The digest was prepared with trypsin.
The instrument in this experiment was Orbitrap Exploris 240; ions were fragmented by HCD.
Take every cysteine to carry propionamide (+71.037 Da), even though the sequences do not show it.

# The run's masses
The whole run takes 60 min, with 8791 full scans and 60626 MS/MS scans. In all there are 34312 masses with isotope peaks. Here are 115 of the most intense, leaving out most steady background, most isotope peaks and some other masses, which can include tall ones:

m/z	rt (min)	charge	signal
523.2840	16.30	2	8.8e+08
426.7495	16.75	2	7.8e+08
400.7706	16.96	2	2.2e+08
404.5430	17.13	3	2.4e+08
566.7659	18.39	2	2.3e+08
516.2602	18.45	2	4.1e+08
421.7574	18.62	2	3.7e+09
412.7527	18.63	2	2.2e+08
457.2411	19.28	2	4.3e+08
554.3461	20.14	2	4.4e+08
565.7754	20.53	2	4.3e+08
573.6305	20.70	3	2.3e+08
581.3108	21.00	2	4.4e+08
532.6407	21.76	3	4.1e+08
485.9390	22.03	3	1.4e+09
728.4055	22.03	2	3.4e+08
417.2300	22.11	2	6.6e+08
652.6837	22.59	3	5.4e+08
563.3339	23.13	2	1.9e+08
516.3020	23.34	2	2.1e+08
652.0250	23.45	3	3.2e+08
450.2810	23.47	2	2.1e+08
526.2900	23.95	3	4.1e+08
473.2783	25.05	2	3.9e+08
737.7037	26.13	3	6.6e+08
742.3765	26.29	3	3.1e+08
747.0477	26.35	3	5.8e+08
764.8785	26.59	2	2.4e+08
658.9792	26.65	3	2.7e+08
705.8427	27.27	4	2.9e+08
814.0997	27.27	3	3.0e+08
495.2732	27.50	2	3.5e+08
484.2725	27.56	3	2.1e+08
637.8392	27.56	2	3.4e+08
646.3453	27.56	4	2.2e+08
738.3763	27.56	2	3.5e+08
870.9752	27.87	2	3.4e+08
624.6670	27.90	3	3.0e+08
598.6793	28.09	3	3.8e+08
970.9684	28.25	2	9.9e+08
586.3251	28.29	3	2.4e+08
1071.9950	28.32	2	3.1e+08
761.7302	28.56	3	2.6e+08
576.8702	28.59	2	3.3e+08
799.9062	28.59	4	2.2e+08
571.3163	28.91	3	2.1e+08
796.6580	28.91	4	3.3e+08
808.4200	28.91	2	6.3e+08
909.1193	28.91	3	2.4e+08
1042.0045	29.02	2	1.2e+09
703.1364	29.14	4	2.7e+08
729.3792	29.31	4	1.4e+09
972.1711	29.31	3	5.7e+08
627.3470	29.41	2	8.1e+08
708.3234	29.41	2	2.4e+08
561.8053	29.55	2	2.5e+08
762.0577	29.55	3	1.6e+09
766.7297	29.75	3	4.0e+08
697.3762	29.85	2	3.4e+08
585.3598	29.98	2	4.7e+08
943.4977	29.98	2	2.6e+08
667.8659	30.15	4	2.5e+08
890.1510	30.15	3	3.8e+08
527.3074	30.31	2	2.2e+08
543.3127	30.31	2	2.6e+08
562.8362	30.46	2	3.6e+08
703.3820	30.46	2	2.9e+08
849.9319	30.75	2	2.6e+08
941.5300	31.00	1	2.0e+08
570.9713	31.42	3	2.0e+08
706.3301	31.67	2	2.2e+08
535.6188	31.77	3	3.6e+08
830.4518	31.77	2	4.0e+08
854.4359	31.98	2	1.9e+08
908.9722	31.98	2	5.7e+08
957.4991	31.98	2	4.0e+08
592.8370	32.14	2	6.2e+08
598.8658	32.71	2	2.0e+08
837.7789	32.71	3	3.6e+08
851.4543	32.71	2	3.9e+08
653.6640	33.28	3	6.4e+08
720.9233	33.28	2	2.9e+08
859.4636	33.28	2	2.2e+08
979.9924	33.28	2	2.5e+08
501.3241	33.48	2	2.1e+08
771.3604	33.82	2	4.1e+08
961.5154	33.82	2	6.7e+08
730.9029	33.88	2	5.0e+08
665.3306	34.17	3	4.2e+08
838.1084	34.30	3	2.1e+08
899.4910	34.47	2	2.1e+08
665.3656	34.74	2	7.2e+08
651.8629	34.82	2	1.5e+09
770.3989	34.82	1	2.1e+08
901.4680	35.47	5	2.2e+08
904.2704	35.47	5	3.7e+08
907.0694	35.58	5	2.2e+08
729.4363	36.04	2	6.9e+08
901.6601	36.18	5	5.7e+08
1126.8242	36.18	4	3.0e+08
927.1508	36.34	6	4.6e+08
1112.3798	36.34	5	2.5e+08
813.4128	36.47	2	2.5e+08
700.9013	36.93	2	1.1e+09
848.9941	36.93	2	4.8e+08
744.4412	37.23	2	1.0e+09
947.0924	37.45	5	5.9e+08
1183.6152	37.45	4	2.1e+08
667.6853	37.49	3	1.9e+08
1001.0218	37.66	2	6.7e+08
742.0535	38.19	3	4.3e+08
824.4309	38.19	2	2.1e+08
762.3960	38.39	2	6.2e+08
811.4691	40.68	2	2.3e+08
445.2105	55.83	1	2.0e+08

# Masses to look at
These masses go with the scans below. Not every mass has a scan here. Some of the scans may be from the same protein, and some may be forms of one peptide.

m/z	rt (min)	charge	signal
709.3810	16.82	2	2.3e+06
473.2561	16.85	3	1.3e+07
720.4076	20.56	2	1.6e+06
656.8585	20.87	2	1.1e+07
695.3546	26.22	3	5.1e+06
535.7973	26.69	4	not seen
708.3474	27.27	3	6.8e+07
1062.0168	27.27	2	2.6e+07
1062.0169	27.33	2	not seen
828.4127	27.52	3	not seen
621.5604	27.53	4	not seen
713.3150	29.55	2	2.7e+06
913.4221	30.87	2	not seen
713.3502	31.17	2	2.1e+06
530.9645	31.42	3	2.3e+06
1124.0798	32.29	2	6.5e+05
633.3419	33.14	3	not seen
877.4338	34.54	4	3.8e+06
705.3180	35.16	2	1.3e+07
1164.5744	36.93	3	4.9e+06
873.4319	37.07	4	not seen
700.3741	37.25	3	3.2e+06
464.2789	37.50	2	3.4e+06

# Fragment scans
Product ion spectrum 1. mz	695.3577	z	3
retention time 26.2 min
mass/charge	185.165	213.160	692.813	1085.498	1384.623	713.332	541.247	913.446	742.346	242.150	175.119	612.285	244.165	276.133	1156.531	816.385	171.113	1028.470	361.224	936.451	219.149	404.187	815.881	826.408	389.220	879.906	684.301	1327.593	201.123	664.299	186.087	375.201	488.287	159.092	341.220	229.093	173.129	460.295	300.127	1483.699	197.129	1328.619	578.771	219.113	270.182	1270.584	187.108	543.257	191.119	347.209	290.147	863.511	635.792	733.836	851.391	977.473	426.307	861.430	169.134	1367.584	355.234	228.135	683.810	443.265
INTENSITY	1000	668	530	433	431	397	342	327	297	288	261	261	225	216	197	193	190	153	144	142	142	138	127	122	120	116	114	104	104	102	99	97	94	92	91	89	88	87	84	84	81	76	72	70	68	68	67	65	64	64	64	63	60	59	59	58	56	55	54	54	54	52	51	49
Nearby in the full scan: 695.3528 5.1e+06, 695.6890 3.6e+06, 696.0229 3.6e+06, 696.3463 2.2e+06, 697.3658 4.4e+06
Top hit: LVLGAFVGGNAGDSLTAHNDR
Certainty: very strong, 99%
What each peak is:
| m/z | ion |
|---|---|
| 171.113 | int LG |
| 173.129 | int SL-CO |
| 175.119 | y1 |
| 185.165 | a2 |
| 186.087 | int NA |
| 191.119 | int AF-CO |
| 201.123 | int SL |
| 213.160 | b2 |
| 219.113 | int AF |
| 229.093 | int GGN |
| 242.150 | int LGA |
| 270.182 | int VLG |
| 276.133 | int GAF |
| 290.147 | y2 |
| 341.220 | int VLGA |
| 375.201 | int GAFV |
| 389.220 | int LGAF |
| 404.187 | y3 |
| 541.247 | y4 |
| 543.257 | y10++ |
| 578.771 | y11++ |
| 612.285 | y5 |
| 635.792 | y12++ |
| 664.299 | y13++ |
| 683.810 | y14-H2O++ |
| 684.301 | y14-NH3++ |
| 692.813 | y14++ |
| 713.332 | y6 |
| 733.836 | y15-NH3++ |
| 742.346 | y15++ |
| 815.881 | y16++ |
| 816.385 | y16++ isotope |
| 826.408 | y7 |
| 851.391 | y17++ |
| 879.906 | y18++ |
| 913.446 | y8 |
| 936.451 | y19++ |
| 977.473 | y20-NH3++ |
| 1028.470 | y9 |
| 1085.498 | y10 |
| 1156.531 | y11 |
| 1270.584 | y12 |
| 1327.593 | y13 |
| 1367.584 | y14-NH3 |
| 1384.623 | y14 |
| 1483.699 | y15 |

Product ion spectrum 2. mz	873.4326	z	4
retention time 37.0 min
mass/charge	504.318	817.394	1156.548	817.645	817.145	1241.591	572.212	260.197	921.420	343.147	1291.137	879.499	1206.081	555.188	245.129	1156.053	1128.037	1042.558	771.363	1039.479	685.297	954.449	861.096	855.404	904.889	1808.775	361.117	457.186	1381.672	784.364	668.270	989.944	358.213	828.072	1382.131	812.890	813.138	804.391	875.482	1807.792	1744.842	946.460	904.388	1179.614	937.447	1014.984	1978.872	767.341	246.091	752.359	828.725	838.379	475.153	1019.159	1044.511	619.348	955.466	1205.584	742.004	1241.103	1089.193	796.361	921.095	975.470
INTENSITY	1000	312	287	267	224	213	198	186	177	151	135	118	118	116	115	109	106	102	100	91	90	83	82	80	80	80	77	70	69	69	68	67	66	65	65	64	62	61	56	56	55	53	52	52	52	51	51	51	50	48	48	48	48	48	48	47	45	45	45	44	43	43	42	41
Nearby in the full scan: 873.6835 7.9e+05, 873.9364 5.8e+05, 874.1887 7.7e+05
Top hit: LLPNMNDIVAVGPEHFYATNDHYFLDPFLK
Certainty: strong, 90%
What each peak is:
| m/z | ion |
|---|---|
| 260.197 | y2 |
| 343.147 | int PNM |
| 358.213 | int PFL |
| 361.117 | int MND |
| 457.186 | int PNMN |
| 504.318 | y4 |
| 572.212 | int PNMND |
| 619.348 | y5 |
| 685.297 | int PNMNDI |
| 879.499 | y7 |
| 937.447 | y15-NH3++ |
| 1042.558 | y8 |
| 1156.053 | y19++ |
| 1156.548 | b21++ |
| 1179.614 | y9 |
| 1205.584 | y20++ |
| 1206.081 | y20++ isotope |
| 1241.103 | y21++ |

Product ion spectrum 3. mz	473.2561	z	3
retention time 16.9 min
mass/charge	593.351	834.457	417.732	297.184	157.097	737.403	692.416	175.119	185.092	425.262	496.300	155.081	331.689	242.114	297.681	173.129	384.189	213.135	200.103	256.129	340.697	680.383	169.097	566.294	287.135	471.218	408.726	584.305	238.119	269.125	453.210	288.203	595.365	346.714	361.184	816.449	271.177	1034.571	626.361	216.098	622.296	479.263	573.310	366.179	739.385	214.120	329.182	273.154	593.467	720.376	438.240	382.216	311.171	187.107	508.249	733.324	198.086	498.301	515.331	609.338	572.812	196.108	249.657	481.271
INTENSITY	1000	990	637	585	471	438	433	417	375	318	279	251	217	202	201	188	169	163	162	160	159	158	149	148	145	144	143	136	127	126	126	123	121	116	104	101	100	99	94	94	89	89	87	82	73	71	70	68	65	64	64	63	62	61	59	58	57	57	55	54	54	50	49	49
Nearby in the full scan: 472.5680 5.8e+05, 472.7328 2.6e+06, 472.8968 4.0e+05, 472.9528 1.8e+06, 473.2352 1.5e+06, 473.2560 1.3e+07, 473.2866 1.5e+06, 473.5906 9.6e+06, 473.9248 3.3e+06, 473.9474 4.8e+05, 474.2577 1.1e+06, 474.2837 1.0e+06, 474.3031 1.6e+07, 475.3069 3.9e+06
Top hit: SPAQSLPGSPAHLR
Certainty: very strong, 99%
What each peak is:
| m/z | ion |
|---|---|
| 155.081 | int PG |
| 157.097 | a2 |
| 169.097 | int PA |
| 175.119 | y1 |
| 185.092 | b2 |
| 198.086 | int QS-H2O |
| 200.103 | int AQ |
| 213.135 | y3++ |
| 216.098 | int QS |
| 238.119 | b3-H2O |
| 242.114 | int PGS |
| 256.129 | b3 |
| 269.125 | int AQS-H2O |
| 271.177 | y2-NH3 |
| 287.135 | int AQS |
| 288.203 | y2 |
| 311.171 | int QSL-H2O |
| 329.182 | int QSL |
| 331.689 | y6-H2O++ |
| 340.697 | y6++ |
| 366.179 | b4-H2O |
| 384.189 | b4 |
| 408.726 | y8-H2O++ |
| 417.732 | y8++ |
| 425.262 | y3 |
| 453.210 | b5-H2O |
| 471.218 | b5 |
| 496.300 | y4 |
| 566.294 | b6-H2O |
| 572.812 | y11-H2O++ |
| 573.310 | y11-NH3++ |
| 584.305 | b6 |
| 593.351 | y5 |
| 680.383 | y6 |
| 737.403 | y7 |
| 816.449 | y8-H2O |
| 834.457 | y8 |
| 1034.571 | y10 |

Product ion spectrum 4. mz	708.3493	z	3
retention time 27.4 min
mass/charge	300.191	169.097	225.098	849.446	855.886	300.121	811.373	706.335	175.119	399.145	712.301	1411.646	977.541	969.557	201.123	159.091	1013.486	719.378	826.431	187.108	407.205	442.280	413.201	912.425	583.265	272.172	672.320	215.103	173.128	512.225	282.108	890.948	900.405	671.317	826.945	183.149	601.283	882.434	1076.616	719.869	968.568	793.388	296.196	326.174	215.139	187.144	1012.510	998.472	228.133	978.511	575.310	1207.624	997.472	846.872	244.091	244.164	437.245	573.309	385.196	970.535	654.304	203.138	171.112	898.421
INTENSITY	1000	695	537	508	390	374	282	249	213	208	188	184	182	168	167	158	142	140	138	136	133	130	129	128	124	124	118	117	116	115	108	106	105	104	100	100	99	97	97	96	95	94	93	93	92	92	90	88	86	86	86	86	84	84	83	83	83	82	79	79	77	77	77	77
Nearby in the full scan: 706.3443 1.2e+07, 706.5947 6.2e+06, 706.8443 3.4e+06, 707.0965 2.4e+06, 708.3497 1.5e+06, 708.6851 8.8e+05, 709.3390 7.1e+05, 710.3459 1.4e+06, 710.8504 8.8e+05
Top hit: SHCIAEVKEDDLPSDLPAL
Certainty: very strong, 99%
What each peak is:
| m/z | ion |
|---|---|
| 203.138 | y2 |
| 225.098 | b2 |
| 282.108 | int PSD-H2O |
| 300.121 | int PSD |
| 300.191 | y3 |
| 399.145 | b3 |
| 413.201 | int DLPS |
| 512.225 | b4 |
| 583.265 | b5 |
| 706.335 | b12++ |
| 712.301 | b6 |
| 811.373 | b7 |
| 846.872 | b15-H2O++ |
| 855.886 | b15++ |
| 912.425 | b16++ |
| 1411.646 | b12 |

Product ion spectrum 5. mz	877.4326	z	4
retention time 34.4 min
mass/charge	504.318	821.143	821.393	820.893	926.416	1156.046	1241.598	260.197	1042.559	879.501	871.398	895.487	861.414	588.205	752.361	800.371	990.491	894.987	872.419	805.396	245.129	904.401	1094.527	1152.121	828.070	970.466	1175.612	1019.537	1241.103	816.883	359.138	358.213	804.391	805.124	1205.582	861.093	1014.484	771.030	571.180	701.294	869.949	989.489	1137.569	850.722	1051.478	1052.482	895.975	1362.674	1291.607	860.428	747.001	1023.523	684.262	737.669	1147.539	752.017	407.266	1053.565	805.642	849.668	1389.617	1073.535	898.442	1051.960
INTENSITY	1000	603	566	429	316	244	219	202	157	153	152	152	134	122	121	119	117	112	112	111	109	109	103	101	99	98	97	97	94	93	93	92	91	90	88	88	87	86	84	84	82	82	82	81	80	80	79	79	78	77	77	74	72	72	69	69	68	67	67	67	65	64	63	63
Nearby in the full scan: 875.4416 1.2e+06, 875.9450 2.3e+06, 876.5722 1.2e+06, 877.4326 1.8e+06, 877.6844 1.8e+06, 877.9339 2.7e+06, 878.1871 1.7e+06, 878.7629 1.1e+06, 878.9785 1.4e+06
Compared with scan 2, the neutral mass is about 16.00 Da heavier. The peaks in common include that scan's y2, y4, y7, y8, y19++, y20++ and y21++.
Top hit: LLPNM(ox)NDIVAVGPEHFYATNDHYFLDPFLK
Certainty: strong, 90%
What each peak is:
| m/z | ion |
|---|---|
| 260.197 | y2 |
| 358.213 | int PFL |
| 359.138 | int PNM(ox) |
| 407.266 | y3 |
| 504.318 | y4 |
| 588.205 | int PNM(ox)ND |
| 701.294 | int PNM(ox)NDI |
| 752.017 | y18+++ |
| 771.030 | y19+++ |
| 820.893 | y28++++ |
| 821.143 | y28++++ isotope |
| 821.393 | y28++++ 2nd isotope |
| 872.419 | y14++ |
| 879.501 | y7 |
| 898.442 | y23+++ |
| 990.491 | b18-H2O++ |
| 1014.484 | y16++ |
| 1042.559 | y8 |
| 1147.539 | y19-NH3++ |
| 1156.046 | y19++ |
| 1205.582 | y20++ |
| 1241.103 | y21++ |
| 1241.598 | y21++ isotope |

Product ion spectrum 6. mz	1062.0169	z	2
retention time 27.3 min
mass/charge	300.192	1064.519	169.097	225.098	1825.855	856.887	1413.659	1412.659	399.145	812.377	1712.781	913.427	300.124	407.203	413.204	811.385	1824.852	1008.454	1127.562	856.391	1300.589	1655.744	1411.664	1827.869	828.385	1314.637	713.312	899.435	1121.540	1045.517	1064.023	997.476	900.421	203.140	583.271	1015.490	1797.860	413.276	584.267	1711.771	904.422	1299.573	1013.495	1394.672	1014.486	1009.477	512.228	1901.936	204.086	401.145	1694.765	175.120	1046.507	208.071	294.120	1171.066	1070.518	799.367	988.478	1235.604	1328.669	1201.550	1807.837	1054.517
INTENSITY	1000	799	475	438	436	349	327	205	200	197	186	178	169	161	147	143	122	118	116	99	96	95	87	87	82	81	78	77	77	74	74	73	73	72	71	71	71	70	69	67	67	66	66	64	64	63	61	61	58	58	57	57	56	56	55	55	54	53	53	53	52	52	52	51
The same neutral mass as scan 4, in a different charge state and at about the same time. The peaks in common include scan 4's b2, b3, b4, b5, b7, b12, y2 and y3.
Top hit: SHCIAEVKEDDLPSDLPAL
Certainty: very strong, 99%
What each peak is:
| m/z | ion |
|---|---|
| 203.140 | y2 |
| 225.098 | b2 |
| 300.192 | y3 |
| 399.145 | b3 |
| 413.204 | int DLPS |
| 413.276 | y4 |
| 512.228 | b4 |
| 583.271 | b5 |
| 811.385 | b7 |
| 1411.664 | b12 |

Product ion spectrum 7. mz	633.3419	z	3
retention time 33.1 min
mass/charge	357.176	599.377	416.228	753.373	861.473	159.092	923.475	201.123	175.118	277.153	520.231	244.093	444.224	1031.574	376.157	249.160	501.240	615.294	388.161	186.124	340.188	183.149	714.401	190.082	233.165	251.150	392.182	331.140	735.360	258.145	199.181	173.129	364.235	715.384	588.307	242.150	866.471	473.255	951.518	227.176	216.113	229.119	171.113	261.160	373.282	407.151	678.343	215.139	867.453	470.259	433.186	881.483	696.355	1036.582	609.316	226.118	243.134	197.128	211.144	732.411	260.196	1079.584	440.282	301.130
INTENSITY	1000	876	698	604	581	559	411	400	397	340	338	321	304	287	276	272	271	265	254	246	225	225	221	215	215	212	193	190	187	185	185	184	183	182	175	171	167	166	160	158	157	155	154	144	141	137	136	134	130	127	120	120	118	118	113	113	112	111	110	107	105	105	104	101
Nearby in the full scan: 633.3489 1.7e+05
Top hit: IHLMNSGIGLFDPELLK picked at isotope +1
Certainty: strong, 90%
What each peak is:
| m/z | ion |
|---|---|
| 251.150 | b2 |
| 258.145 | int SGI |
| 260.196 | y2 |
| 340.188 | int PEL |
| 364.235 | b3 |
| 373.282 | y3 |
| 599.377 | y5 |
| 609.316 | b5 |
| 678.343 | b6-H2O |
| 696.355 | b6 |
| 714.401 | y6 |
| 735.360 | b7-H2O |
| 753.373 | b7 |
| 861.473 | y7 |
| 866.471 | b8 |
| 867.453 | b16-NH3++ |
| 923.475 | b9 |
| 1031.574 | y9 |

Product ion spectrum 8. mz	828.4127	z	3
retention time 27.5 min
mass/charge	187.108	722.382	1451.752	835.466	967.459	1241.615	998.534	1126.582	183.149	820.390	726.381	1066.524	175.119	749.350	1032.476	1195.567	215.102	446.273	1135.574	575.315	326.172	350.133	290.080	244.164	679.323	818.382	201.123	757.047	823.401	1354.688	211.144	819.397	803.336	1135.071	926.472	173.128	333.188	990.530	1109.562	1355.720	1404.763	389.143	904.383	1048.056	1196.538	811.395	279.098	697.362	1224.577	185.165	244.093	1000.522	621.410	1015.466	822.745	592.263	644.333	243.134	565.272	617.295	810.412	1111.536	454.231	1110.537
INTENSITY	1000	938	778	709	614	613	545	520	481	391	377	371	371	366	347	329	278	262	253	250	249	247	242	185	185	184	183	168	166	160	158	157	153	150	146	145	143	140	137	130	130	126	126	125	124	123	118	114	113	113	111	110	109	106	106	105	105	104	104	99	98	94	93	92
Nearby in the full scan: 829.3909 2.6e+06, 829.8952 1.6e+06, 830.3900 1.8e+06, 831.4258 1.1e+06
Top hit: DVCDKGNTKPIDQYIFELSAR
Certainty: very strong, 99%
What each peak is:
| m/z | ion |
|---|---|
| 173.128 | int LS-CO |
| 175.119 | y1 |
| 183.149 | int PI-CO |
| 187.108 | a2 |
| 201.123 | int LS |
| 211.144 | int PI |
| 215.102 | b2 |
| 243.134 | int EL |
| 244.093 | int DQ |
| 290.080 | int CD |
| 326.172 | int PID |
| 333.188 | y3 |
| 389.143 | b3 |
| 446.273 | y4 |
| 454.231 | int PIDQ |
| 565.272 | b10++ |
| 575.315 | y5 |
| 617.295 | int PIDQY |
| 679.323 | b12++ |
| 722.382 | y6 |
| 726.381 | y12++ |
| 757.047 | y19+++ |
| 803.336 | b7 |
| 822.745 | precursor-NH3+++ |
| 835.466 | y7 |
| 904.383 | b8 |
| 926.472 | y16++ |
| 990.530 | y17++ |
| 998.534 | y8 |
| 1032.476 | b9 |
| 1048.056 | y18++ |
| 1109.562 | y9-NH3 |
| 1110.537 | b19-H2O++ |
| 1126.582 | y9 |
| 1135.071 | y19++ |
| 1135.574 | y19++ isotope |
| 1224.577 | y10-NH3 |
| 1241.615 | y10 |
| 1354.688 | y11 |
| 1451.752 | y12 |
Further peaks fit a co-eluting peptide: YDALEVFAGSGTSGQR (2+), giving b2 279.098, b3 350.133, b5 592.263, y8 749.350, y9 820.390, y10 967.459, y11 1066.524, y12 1195.567

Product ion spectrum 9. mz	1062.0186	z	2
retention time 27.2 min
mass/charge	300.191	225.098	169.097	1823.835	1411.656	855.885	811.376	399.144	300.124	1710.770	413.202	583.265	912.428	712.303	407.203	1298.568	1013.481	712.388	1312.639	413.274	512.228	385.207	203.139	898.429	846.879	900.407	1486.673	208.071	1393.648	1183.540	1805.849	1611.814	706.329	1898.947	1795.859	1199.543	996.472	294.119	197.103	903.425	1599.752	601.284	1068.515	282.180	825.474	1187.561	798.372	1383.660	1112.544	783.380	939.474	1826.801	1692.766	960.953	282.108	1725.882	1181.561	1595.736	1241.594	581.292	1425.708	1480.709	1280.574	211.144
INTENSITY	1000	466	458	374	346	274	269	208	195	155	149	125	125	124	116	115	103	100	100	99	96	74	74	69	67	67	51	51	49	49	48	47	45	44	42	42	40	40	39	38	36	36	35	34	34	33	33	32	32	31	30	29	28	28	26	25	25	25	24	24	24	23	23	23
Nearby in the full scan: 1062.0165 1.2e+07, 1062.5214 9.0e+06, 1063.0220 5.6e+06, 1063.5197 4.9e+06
Same precursor as scan 6 and at about the same time. The peaks in common include that scan's b3, b4, b5, b7, b12, y2, y3 and y4.
Top hit: SHCIAEVKEDDLPSDLPAL
Certainty: very strong, 99%
What each peak is:
| m/z | ion |
|---|---|
| 169.097 | int PA |
| 197.103 | a2 |
| 203.139 | y2 |
| 211.144 | int LP |
| 225.098 | b2 |
| 282.180 | y3-H2O |
| 300.191 | y3 |
| 399.144 | b3 |
| 413.202 | int DLPS |
| 413.274 | y4 |
| 512.228 | b4 |
| 581.292 | int PSDLPA |
| 583.265 | b5 |
| 706.329 | b12++ |
| 712.303 | b6 |
| 712.388 | y7 |
| 783.380 | a7 |
| 798.372 | b14++ |
| 811.376 | b7 |
| 825.474 | y8 |
| 846.879 | b15-H2O++ |
| 855.885 | b15++ |
| 903.425 | b16-H2O++ |
| 912.428 | b16++ |
| 939.474 | b8 |
| 960.953 | b17++ |
| 996.472 | b18++ |
| 1068.515 | b9 |
| 1183.540 | b10 |
| 1298.568 | b11 |
| 1383.660 | a12 |
| 1393.648 | b12-H2O |
| 1411.656 | b12 |
| 1595.736 | b14 |
| 1611.814 | y15 |
| 1692.766 | b15-H2O |
| 1710.770 | b15 |
| 1795.859 | a16 |
| 1805.849 | b16-H2O |
| 1823.835 | b16 |
| 1898.947 | y17 |

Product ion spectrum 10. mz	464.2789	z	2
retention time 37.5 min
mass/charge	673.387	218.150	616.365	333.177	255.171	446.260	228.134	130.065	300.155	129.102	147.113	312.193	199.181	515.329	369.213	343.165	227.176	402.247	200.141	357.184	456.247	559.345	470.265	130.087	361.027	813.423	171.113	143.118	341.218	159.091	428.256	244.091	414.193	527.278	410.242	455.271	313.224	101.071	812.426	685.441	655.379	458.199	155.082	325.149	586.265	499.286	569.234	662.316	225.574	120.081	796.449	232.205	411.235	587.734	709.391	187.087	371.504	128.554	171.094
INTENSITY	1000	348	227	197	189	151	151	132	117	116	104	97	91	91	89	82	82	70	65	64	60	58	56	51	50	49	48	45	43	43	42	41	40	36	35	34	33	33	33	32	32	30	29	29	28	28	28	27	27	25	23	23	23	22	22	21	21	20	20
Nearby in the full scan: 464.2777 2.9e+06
Top hit: (fo)-IIGGLLDAK
Certainty: moderate, 80%
What each peak is:
| m/z | ion |
|---|---|
| 129.102 | y1-H2O |
| 130.087 | y1-NH3 |
| 143.118 | int IG-CO |
| 147.113 | y1 |
| 171.113 | int IG |
| 200.141 | y2-H2O |
| 218.150 | y2 |
| 227.176 | a2 |
| 228.134 | int IGG |
| 255.171 | b2 |
| 300.155 | int LDA |
| 312.193 | b3 |
| 333.177 | y3 |
| 341.218 | a4 |
| 369.213 | b4 |
| 428.256 | y4-H2O |
| 446.260 | y4 |
| 455.271 | precursor-H2O++ |
| 559.345 | y5 |
| 616.365 | y6 |
| 655.379 | y7-H2O |
| 673.387 | y7 |

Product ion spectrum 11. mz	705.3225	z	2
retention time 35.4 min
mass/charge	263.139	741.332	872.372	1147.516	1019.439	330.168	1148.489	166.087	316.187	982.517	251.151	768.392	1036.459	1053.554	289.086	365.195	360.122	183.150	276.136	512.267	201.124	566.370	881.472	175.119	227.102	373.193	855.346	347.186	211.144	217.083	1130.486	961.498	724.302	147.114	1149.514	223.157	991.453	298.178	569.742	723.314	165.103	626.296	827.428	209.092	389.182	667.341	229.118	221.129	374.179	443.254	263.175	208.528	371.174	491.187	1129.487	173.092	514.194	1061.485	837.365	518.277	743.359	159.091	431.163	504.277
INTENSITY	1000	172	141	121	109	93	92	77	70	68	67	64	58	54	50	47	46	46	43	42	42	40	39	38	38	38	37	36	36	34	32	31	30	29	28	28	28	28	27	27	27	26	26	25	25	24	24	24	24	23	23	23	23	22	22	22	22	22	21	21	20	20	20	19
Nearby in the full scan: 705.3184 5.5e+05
Top hit: HLNFNDMFQPF
Certainty: strong, 90%
What each peak is:
| m/z | ion |
|---|---|
| 166.087 | y1 |
| 223.157 | a2 |
| 251.151 | b2 |
| 263.139 | y2 |
| 276.136 | int FQ |
| 347.186 | b3-H2O |
| 365.195 | b3 |
| 371.174 | b6++ |
| 491.187 | int NFND |
| 512.267 | b4 |
| 626.296 | b5 |
| 723.314 | b6-H2O |
| 724.302 | b6-NH3 |
| 741.332 | b6 |
| 855.346 | b7-NH3 |
| 872.372 | b7 |
| 991.453 | a8 |
| 1019.439 | b8 |
| 1129.487 | b9-H2O |
| 1130.486 | b9-NH3 |
| 1147.516 | b9 |

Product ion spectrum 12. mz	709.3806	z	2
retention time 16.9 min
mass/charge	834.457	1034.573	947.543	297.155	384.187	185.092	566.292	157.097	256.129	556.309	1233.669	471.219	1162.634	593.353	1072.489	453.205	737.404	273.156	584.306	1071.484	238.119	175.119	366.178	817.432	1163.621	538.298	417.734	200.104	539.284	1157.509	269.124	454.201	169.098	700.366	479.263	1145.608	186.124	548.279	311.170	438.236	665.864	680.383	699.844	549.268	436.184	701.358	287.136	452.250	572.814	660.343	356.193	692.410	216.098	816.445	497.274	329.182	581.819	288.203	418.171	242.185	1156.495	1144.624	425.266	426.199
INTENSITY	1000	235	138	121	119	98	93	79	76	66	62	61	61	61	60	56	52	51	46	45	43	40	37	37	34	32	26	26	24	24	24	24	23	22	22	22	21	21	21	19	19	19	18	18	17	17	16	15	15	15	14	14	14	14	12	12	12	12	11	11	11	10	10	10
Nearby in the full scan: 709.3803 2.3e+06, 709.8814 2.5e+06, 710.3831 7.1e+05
Same neutral mass as scan 3, in a different charge state and at about the same time. Recurring here: scan 3's y2, y3, y5, y6, y7, y8, y8++ and y10.
Top hit: SPAQSLPGSPAHLR
Certainty: very strong, 99%
What each peak is:
| m/z | ion |
|---|---|
| 157.097 | a2 |
| 169.098 | int PA |
| 175.119 | y1 |
| 185.092 | b2 |
| 200.104 | int AQ |
| 216.098 | int QS |
| 238.119 | b3-H2O |
| 256.129 | b3 |
| 269.124 | int AQS-H2O |
| 287.136 | int AQS |
| 288.203 | y2 |
| 297.155 | int PAQ |
| 311.170 | int QSL-H2O |
| 329.182 | int QSL |
| 356.193 | a4 |
| 366.178 | b4-H2O |
| 384.187 | b4 |
| 417.734 | y8++ |
| 425.266 | y3 |
| 453.205 | b5-H2O |
| 471.219 | b5 |
| 497.274 | int PAQSL |
| 556.309 | a6 |
| 566.292 | b6-H2O |
| 572.814 | y11-H2O++ |
| 581.819 | y11++ |
| 584.306 | b6 |
| 593.353 | y5 |
| 665.864 | y13++ |
| 680.383 | y6 |
| 737.404 | y7 |
| 816.445 | y8-H2O |
| 817.432 | y8-NH3 |
| 834.457 | y8 |
| 947.543 | y9 |
| 1034.573 | y10 |
| 1144.624 | y11-H2O |
| 1145.608 | y11-NH3 |
| 1162.634 | y11 |
| 1233.669 | y12 |

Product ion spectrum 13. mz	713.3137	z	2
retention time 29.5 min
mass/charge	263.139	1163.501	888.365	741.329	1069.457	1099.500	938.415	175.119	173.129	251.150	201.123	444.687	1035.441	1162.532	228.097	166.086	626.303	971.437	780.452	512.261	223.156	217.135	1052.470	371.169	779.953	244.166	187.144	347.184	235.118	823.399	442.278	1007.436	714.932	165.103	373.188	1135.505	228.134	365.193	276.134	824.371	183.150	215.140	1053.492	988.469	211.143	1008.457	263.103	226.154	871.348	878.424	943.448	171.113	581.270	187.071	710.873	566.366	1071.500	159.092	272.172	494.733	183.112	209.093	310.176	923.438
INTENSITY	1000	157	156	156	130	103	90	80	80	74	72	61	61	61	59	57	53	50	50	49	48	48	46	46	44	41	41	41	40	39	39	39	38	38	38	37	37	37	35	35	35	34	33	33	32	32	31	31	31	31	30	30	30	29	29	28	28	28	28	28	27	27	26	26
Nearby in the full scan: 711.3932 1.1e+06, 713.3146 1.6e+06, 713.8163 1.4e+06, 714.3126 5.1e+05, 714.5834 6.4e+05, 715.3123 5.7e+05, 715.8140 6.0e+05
Relative to scan 11, the neutral mass is about 15.98 Da heavier. Shared peaks include that scan's b2, b3, b4, b5, b6, b6++, y1 and y2. Moved by the same mass: that scan's b7 to 888.365, b8 to 1035.441, b9 to 1163.501.
Top hit: HLNFNDM(ox)FQPF
Certainty: very strong, 99%
What each peak is:
| m/z | ion |
|---|---|
| 166.086 | y1 |
| 223.156 | a2 |
| 228.134 | int LN |
| 251.150 | b2 |
| 263.139 | y2 |
| 276.134 | int FQ |
| 347.184 | b3-H2O |
| 365.193 | b3 |
| 371.169 | b6++ |
| 373.188 | y3-H2O |
| 444.687 | b7++ |
| 512.261 | b4 |
| 626.303 | b5 |
| 741.329 | b6 |
| 824.371 | b7-CH4SO |
| 888.365 | b7 |
| 971.437 | b8-CH4SO |
| 1007.436 | a8 |
| 1035.441 | b8 |
| 1099.500 | b9-CH4SO |
| 1135.505 | a9 |
| 1163.501 | b9 |

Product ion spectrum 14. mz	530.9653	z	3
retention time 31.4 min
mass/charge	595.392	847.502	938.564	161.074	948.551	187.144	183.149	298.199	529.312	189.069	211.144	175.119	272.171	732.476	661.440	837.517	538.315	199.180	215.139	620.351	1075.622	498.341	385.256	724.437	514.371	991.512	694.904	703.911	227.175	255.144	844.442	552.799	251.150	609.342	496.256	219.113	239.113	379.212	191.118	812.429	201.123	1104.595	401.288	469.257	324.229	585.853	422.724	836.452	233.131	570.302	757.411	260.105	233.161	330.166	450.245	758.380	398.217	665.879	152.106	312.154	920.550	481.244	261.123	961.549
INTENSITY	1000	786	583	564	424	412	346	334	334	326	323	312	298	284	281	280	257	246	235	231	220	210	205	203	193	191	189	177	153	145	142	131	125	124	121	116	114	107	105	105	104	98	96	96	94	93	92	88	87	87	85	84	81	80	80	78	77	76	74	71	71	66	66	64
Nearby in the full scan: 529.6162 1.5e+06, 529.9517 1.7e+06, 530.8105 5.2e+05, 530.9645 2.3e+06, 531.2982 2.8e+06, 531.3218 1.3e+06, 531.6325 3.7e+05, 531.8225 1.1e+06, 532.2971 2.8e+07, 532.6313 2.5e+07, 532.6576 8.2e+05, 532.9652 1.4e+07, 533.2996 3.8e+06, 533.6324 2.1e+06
Top hit: YPLIIFSHGLGAFR
Certainty: very strong, 99%
What each peak is:
| m/z | ion |
|---|---|
| 175.119 | y1 |
| 233.131 | a2 |
| 261.123 | b2 |
| 379.212 | y7++ |
| 422.724 | y8++ |
| 450.245 | y4 |
| 496.256 | y9++ |
| 552.799 | y10++ |
| 609.342 | y11++ |
| 620.351 | y6 |
| 665.879 | y12++ |
| 757.411 | y7 |
| 844.442 | y8 |
| 991.512 | y9 |
| 1104.595 | y10 |

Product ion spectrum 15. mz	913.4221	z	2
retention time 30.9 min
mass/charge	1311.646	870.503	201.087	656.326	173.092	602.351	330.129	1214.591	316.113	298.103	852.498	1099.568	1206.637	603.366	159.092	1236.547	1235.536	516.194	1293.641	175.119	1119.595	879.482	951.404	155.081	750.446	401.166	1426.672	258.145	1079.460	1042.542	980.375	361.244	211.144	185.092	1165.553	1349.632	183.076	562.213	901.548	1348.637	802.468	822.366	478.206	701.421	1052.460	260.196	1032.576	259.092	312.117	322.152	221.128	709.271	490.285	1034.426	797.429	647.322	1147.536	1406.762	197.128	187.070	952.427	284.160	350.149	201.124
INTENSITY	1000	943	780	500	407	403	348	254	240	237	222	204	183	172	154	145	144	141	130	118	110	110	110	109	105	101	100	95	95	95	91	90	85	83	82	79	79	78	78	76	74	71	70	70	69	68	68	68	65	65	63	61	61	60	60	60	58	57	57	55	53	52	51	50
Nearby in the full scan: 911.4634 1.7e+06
Top hit: WYQIGVVSWGEGCDR
Certainty: strong, 90%
What each peak is:
| m/z | ion |
|---|---|
| 159.092 | imm. W |
| 175.119 | y1 |
| 322.152 | a2 |
| 350.149 | b2 |
| 478.206 | b3 |
| 980.375 | y8 |
| 1079.460 | y9 |
| 1235.536 | y11 |
| 1236.547 | y11 isotope |
| 1348.637 | y12 |
| 1349.632 | y12 isotope |

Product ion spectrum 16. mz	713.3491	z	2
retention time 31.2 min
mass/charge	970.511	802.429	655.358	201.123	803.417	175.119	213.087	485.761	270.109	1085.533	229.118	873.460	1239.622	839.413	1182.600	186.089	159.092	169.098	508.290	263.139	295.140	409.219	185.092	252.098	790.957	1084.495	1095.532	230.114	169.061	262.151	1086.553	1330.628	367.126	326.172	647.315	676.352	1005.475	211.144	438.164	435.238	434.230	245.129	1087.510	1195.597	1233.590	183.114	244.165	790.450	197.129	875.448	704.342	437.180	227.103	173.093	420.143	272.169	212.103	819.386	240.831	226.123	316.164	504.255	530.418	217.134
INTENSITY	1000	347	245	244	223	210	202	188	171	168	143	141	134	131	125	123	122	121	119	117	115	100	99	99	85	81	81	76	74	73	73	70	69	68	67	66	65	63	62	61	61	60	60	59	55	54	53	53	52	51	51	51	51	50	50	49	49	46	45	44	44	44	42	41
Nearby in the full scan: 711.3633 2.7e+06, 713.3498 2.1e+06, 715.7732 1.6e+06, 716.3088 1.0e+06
Top hit: ANGPDPAFFVFSR picked at isotope +1
Certainty: very strong, 99%
What each peak is:
| m/z | ion |
|---|---|
| 169.061 | b2-NH3 |
| 169.098 | int PA |
| 175.119 | y1 |
| 185.092 | int PD-CO |
| 186.089 | b2 |
| 213.087 | int PD |
| 245.129 | y2-NH3 |
| 262.151 | y2 |
| 270.109 | int GPD |
| 316.164 | int PAF |
| 409.219 | y3 |
| 437.180 | b5-H2O |
| 438.164 | b5-NH3 |
| 485.761 | y8++ |
| 508.290 | y4 |
| 655.358 | y5 |
| 704.342 | precursor-NH3++ |
| 802.429 | y6 |
| 873.460 | y7 |
| 970.511 | y8 |
| 1085.533 | y9 |
| 1182.600 | y10 |
| 1239.622 | y11 |

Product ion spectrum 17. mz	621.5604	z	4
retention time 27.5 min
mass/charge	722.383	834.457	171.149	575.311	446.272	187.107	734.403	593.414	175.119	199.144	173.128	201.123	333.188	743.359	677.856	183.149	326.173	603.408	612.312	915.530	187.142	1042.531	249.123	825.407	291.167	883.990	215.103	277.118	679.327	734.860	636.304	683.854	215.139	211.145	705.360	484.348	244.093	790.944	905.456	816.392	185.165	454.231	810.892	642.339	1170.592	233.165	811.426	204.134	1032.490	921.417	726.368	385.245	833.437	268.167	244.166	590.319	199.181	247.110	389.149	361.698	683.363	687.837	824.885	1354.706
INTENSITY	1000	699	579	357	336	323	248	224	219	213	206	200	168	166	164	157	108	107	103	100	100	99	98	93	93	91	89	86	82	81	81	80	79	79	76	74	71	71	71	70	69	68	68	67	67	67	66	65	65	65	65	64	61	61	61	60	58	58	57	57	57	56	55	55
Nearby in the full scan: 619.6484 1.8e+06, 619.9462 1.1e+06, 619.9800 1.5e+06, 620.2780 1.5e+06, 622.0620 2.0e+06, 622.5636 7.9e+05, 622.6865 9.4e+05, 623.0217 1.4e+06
The same neutral mass as scan 8, in a different charge state and at about the same time. The peaks in common include that scan's b12++, y1, y3, y4, y5, y6, y11 and y12++.
Top hit: DVCDKGNTKPIDQYIFELSAR
Certainty: very strong, 99%
What each peak is:
| m/z | ion |
|---|---|
| 175.119 | y1 |
| 187.107 | a2 |
| 215.103 | b2 |
| 326.173 | int PID |
| 333.188 | y3 |
| 361.698 | y6++ |
| 389.149 | b3 |
| 446.272 | y4 |
| 454.231 | int PIDQ |
| 575.311 | y5 |
| 612.312 | y10-H2O++ |
| 677.856 | y11++ |
| 679.327 | b12++ |
| 705.360 | y6-NH3 |
| 722.383 | y6 |
| 726.368 | y12++ |
| 743.359 | b13++ |
| 824.885 | b14++ |
| 1032.490 | b9 |
| 1354.706 | y11 |

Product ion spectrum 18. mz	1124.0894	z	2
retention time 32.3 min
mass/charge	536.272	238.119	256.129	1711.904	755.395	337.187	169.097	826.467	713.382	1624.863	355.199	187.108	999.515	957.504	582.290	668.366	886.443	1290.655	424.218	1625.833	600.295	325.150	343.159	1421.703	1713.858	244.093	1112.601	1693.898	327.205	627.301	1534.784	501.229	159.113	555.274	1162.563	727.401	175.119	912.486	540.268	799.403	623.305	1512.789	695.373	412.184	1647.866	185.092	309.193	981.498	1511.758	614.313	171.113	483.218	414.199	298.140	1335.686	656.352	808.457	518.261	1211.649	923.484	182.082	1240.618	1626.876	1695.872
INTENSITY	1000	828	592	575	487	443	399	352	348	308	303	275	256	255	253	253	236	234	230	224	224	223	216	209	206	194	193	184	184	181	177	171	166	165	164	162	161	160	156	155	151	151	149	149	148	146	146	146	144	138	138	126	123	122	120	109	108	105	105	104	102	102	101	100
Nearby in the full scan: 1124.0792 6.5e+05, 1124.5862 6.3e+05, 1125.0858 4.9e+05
Top hit: AVDQSVLLMKPEAELSPASVY
Certainty: strong, 90%
What each peak is:
| m/z | ion |
|---|---|
| 159.113 | int SV-CO |
| 169.097 | int PA |
| 171.113 | b2 |
| 182.082 | y1 |
| 185.092 | int SP |
| 187.108 | int SV |
| 238.119 | int SPA-H2O |
| 244.093 | int DQ |
| 256.129 | int SPA |
| 298.140 | int PEA |
| 337.187 | int KPE-H2O |
| 343.159 | int VDQ |
| 355.199 | int KPE |
| 414.199 | b4 |
| 483.218 | b5-H2O |
| 501.229 | b5 |
| 518.261 | y5-H2O |
| 536.272 | y5 |
| 540.268 | int PEAEL |
| 582.290 | b6-H2O |
| 600.295 | b6 |
| 623.305 | y6 |
| 627.301 | int PEAELS |
| 656.352 | b12++ |
| 695.373 | b7-H2O |
| 713.382 | b7 |
| 808.457 | b8-H2O |
| 826.467 | b8 |
| 957.504 | b9 |
| 1162.563 | y11 |
| 1290.655 | y12 |
| 1421.703 | y13 |
| 1511.758 | b14 |
| 1534.784 | y14 |
| 1624.863 | b15 |
| 1647.866 | y15 |
| 1693.898 | b16-H2O |
| 1711.904 | b16 |

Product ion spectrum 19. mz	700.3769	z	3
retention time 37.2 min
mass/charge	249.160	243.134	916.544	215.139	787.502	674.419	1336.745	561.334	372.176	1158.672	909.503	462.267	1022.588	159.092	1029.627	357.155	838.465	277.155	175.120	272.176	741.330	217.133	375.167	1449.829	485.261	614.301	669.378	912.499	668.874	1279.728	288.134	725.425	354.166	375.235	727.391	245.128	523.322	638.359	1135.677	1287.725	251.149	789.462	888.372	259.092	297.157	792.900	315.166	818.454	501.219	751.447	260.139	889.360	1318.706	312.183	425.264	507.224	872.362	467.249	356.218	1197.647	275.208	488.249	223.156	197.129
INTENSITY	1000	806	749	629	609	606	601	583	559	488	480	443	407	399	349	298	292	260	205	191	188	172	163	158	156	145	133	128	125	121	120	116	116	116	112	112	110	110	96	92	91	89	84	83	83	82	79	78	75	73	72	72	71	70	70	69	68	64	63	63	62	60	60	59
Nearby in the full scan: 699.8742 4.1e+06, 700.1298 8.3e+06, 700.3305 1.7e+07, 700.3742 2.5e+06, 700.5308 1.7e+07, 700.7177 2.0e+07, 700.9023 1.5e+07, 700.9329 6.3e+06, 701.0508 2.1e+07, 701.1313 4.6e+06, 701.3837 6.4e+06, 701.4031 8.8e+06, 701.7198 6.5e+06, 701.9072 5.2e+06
Top hit: unknown

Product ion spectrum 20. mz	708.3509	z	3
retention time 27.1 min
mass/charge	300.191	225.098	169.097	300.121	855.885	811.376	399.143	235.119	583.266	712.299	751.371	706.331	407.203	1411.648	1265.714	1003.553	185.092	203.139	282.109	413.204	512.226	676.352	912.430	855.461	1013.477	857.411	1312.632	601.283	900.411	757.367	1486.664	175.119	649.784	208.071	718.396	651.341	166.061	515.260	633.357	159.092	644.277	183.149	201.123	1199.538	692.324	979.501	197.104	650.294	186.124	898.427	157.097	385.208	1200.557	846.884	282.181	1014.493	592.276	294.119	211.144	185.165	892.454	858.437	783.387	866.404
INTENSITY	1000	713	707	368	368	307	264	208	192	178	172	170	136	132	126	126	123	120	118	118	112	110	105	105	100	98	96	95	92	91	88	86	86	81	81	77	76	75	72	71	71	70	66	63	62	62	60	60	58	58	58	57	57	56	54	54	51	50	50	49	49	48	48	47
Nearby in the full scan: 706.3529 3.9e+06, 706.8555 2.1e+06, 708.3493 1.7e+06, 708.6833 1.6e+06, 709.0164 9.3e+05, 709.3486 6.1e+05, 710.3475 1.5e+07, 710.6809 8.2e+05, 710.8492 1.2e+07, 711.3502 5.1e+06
Same precursor as scan 4 and at about the same time. The peaks in common include scan 4's b6, b7, b12, b12++, b15++, b16++, y2 and y3.
Top hit: SHCIAEVKEDDLPSDLPAL
Certainty: very strong, 99%
What each peak is:
| m/z | ion |
|---|---|
| 157.097 | int PS-CO |
| 169.097 | int PA |
| 183.149 | int LP-CO |
| 185.092 | int PS |
| 197.104 | a2 |
| 203.139 | y2 |
| 211.144 | int LP |
| 225.098 | b2 |
| 282.109 | int PSD-H2O |
| 282.181 | y3-H2O |
| 300.121 | int PSD |
| 300.191 | y3 |
| 399.143 | b3 |
| 413.204 | int DLPS |
| 512.226 | b4 |
| 583.266 | b5 |
| 592.276 | b10++ |
| 649.784 | b11++ |
| 706.331 | b12++ |
| 712.299 | b6 |
| 811.376 | b7 |
| 846.884 | b15-H2O++ |
| 855.885 | b15++ |
| 912.430 | b16++ |
| 1411.648 | b12 |

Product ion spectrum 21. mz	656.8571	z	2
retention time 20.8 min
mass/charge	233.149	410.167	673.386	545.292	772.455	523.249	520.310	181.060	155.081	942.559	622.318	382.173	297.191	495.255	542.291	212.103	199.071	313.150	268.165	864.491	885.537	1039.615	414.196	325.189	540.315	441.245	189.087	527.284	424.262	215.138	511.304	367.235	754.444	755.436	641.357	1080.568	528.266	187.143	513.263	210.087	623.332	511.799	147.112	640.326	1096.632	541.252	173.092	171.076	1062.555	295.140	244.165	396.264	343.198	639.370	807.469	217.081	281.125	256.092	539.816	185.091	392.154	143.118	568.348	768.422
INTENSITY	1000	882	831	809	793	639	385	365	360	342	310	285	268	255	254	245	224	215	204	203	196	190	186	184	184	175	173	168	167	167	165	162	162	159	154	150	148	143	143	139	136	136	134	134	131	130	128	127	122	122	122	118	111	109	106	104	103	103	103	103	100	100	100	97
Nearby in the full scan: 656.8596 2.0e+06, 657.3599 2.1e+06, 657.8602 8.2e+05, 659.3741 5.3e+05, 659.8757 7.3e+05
Top hit: ESGPGLVKPSQTL
Certainty: very strong, 99%
What each peak is:
| m/z | ion |
|---|---|
| 155.081 | int GP |
| 185.091 | int PS |
| 189.087 | a2 |
| 199.071 | b2-H2O |
| 212.103 | int GPG |
| 215.138 | y2-H2O |
| 217.081 | b2 |
| 233.149 | y2 |
| 256.092 | b3-H2O |
| 268.165 | int PGL |
| 295.140 | int PSQ-H2O |
| 313.150 | int PSQ |
| 325.189 | int GPGL |
| 343.198 | y3-H2O |
| 367.235 | int PGLV |
| 410.167 | b5-H2O |
| 414.196 | int PSQT |
| 441.245 | int KPSQ |
| 511.304 | y10-H2O++ |
| 511.799 | y10-NH3++ |
| 520.310 | y10++ |
| 523.249 | b6-H2O |
| 527.284 | y5-H2O |
| 528.266 | y5-NH3 |
| 539.816 | y11-H2O++ |
| 545.292 | y5 |
| 622.318 | b7-H2O |
| 640.326 | b7 |
| 673.386 | y6 |
| 754.444 | y7-H2O |
| 768.422 | b8 |
| 772.455 | y7 |
| 885.537 | y8 |
| 942.559 | y9 |
| 1039.615 | y10 |
| 1062.555 | b11-H2O |
| 1080.568 | b11 |
| 1096.632 | y11 |

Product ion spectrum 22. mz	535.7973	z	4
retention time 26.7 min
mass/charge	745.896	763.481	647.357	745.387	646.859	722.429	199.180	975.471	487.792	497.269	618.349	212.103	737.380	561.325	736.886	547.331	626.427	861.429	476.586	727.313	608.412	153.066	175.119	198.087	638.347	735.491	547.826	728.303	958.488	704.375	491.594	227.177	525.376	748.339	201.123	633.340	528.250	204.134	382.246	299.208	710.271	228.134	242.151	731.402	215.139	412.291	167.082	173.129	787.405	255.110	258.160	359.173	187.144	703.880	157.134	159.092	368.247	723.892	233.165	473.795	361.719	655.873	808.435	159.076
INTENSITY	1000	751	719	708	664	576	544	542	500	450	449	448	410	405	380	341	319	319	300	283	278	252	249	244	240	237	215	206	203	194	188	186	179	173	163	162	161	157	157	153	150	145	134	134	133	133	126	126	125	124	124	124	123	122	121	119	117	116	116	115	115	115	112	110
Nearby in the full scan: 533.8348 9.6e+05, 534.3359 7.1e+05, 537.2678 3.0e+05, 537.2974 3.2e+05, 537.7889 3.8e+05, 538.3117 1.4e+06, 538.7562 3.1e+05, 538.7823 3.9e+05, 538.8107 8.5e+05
Top hit: LLQVLHADSGPCLPHLLSR
Certainty: weak, 60%
What each peak is:
| m/z | ion |
|---|---|
| 175.119 | y1 |
| 199.180 | a2 |
| 227.177 | b2 |
| 361.719 | y6++ |
| 722.429 | y6 |
| 787.405 | y14++ |

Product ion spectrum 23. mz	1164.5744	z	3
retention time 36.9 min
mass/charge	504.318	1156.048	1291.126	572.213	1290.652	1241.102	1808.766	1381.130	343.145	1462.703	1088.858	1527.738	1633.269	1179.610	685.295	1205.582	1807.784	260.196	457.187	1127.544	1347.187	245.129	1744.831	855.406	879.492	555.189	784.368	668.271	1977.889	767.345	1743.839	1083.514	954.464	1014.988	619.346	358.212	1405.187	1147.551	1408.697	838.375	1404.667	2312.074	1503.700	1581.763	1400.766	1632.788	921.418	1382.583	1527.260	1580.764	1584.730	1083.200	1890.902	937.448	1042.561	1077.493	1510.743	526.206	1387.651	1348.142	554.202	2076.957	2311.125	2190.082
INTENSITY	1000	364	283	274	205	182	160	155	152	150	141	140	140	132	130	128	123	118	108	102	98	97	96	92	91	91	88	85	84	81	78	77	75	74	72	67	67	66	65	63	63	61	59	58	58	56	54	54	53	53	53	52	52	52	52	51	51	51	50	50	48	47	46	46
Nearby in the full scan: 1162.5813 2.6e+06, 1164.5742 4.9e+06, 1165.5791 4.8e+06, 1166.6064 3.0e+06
Against scan 2, the neutral mass is about 1.00 Da heavier. The peaks in common include that scan's y4, y5, y7, y8, y9, y19++, y20++ and y21++.
Top hit: LLPNMN(deam)DIVAVGPEHFYATNDHYFLDPFLK
Certainty: weak, 60%
Also possible: LLPNMNDIVAVGPEHFYATNDHYFLDPFLK picked at isotope +1 [very weak, 15%]; LLPN(deam)MNDIVAVGPEHFYATNDHYFLDPFLK [very weak, 10%]
A deamidated peptide is hard to tell from a heavier isotope of the unmodified one.
What each peak is, assuming the first:
| m/z | ion |
|---|---|
| 245.129 | int PF |
| 260.196 | y2 |
| 343.145 | int PNM |
| 358.212 | int PFL |
| 504.318 | y4 |
| 619.346 | y5 |
| 879.492 | y7 |
| 937.448 | y15-NH3++ |
| 1042.561 | y8 |
| 1127.544 | y18++ |
| 1147.551 | y19-NH3++ |
| 1156.048 | y19++ |
| 1179.610 | y9 |
| 1205.582 | y20++ |
| 1241.102 | y21++ |
| 1290.652 | y22++ |
| 1347.187 | y23++ |
| 1404.667 | y24++ |
| 1408.697 | y11 |
| 1527.738 | y26++ |
| 1580.764 | y13 |
| 1581.763 | y13 isotope |
| 1584.730 | y27++ |
| 1633.269 | y28++ |
| 1743.839 | y14 |
| 1744.831 | y14 isotope |
| 1890.902 | y15 |
| 2311.125 | y19 |

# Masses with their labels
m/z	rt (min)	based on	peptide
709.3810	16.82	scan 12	SPAQSLPGSPAHLR
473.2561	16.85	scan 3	SPAQSLPGSPAHLR
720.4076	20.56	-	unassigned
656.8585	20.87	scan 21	ESGPGLVKPSQTL
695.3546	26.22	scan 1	LVLGAFVGGNAGDSLTAHNDR
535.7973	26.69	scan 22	LLQVLHADSGPCLPHLLSR (uncertain)
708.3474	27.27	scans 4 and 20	SHCIAEVKEDDLPSDLPAL
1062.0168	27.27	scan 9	SHCIAEVKEDDLPSDLPAL
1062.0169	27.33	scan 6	SHCIAEVKEDDLPSDLPAL
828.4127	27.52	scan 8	DVCDKGNTKPIDQYIFELSAR
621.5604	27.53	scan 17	DVCDKGNTKPIDQYIFELSAR
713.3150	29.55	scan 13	HLNFNDM(ox)FQPF
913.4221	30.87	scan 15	WYQIGVVSWGEGCDR
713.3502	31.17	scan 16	ANGPDPAFFVFSR picked at isotope +1
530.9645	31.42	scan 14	YPLIIFSHGLGAFR
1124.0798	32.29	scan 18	AVDQSVLLMKPEAELSPASVY
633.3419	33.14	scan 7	IHLMNSGIGLFDPELLK picked at isotope +1
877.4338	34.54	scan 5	LLPNM(ox)NDIVAVGPEHFYATNDHYFLDPFLK
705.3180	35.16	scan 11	HLNFNDMFQPF
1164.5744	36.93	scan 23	LLPNMN(deam)DIVAVGPEHFYATNDHYFLDPFLK (uncertain)
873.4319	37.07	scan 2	LLPNMNDIVAVGPEHFYATNDHYFLDPFLK
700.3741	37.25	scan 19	unassigned
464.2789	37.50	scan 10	(fo)-IIGGLLDAK (uncertain)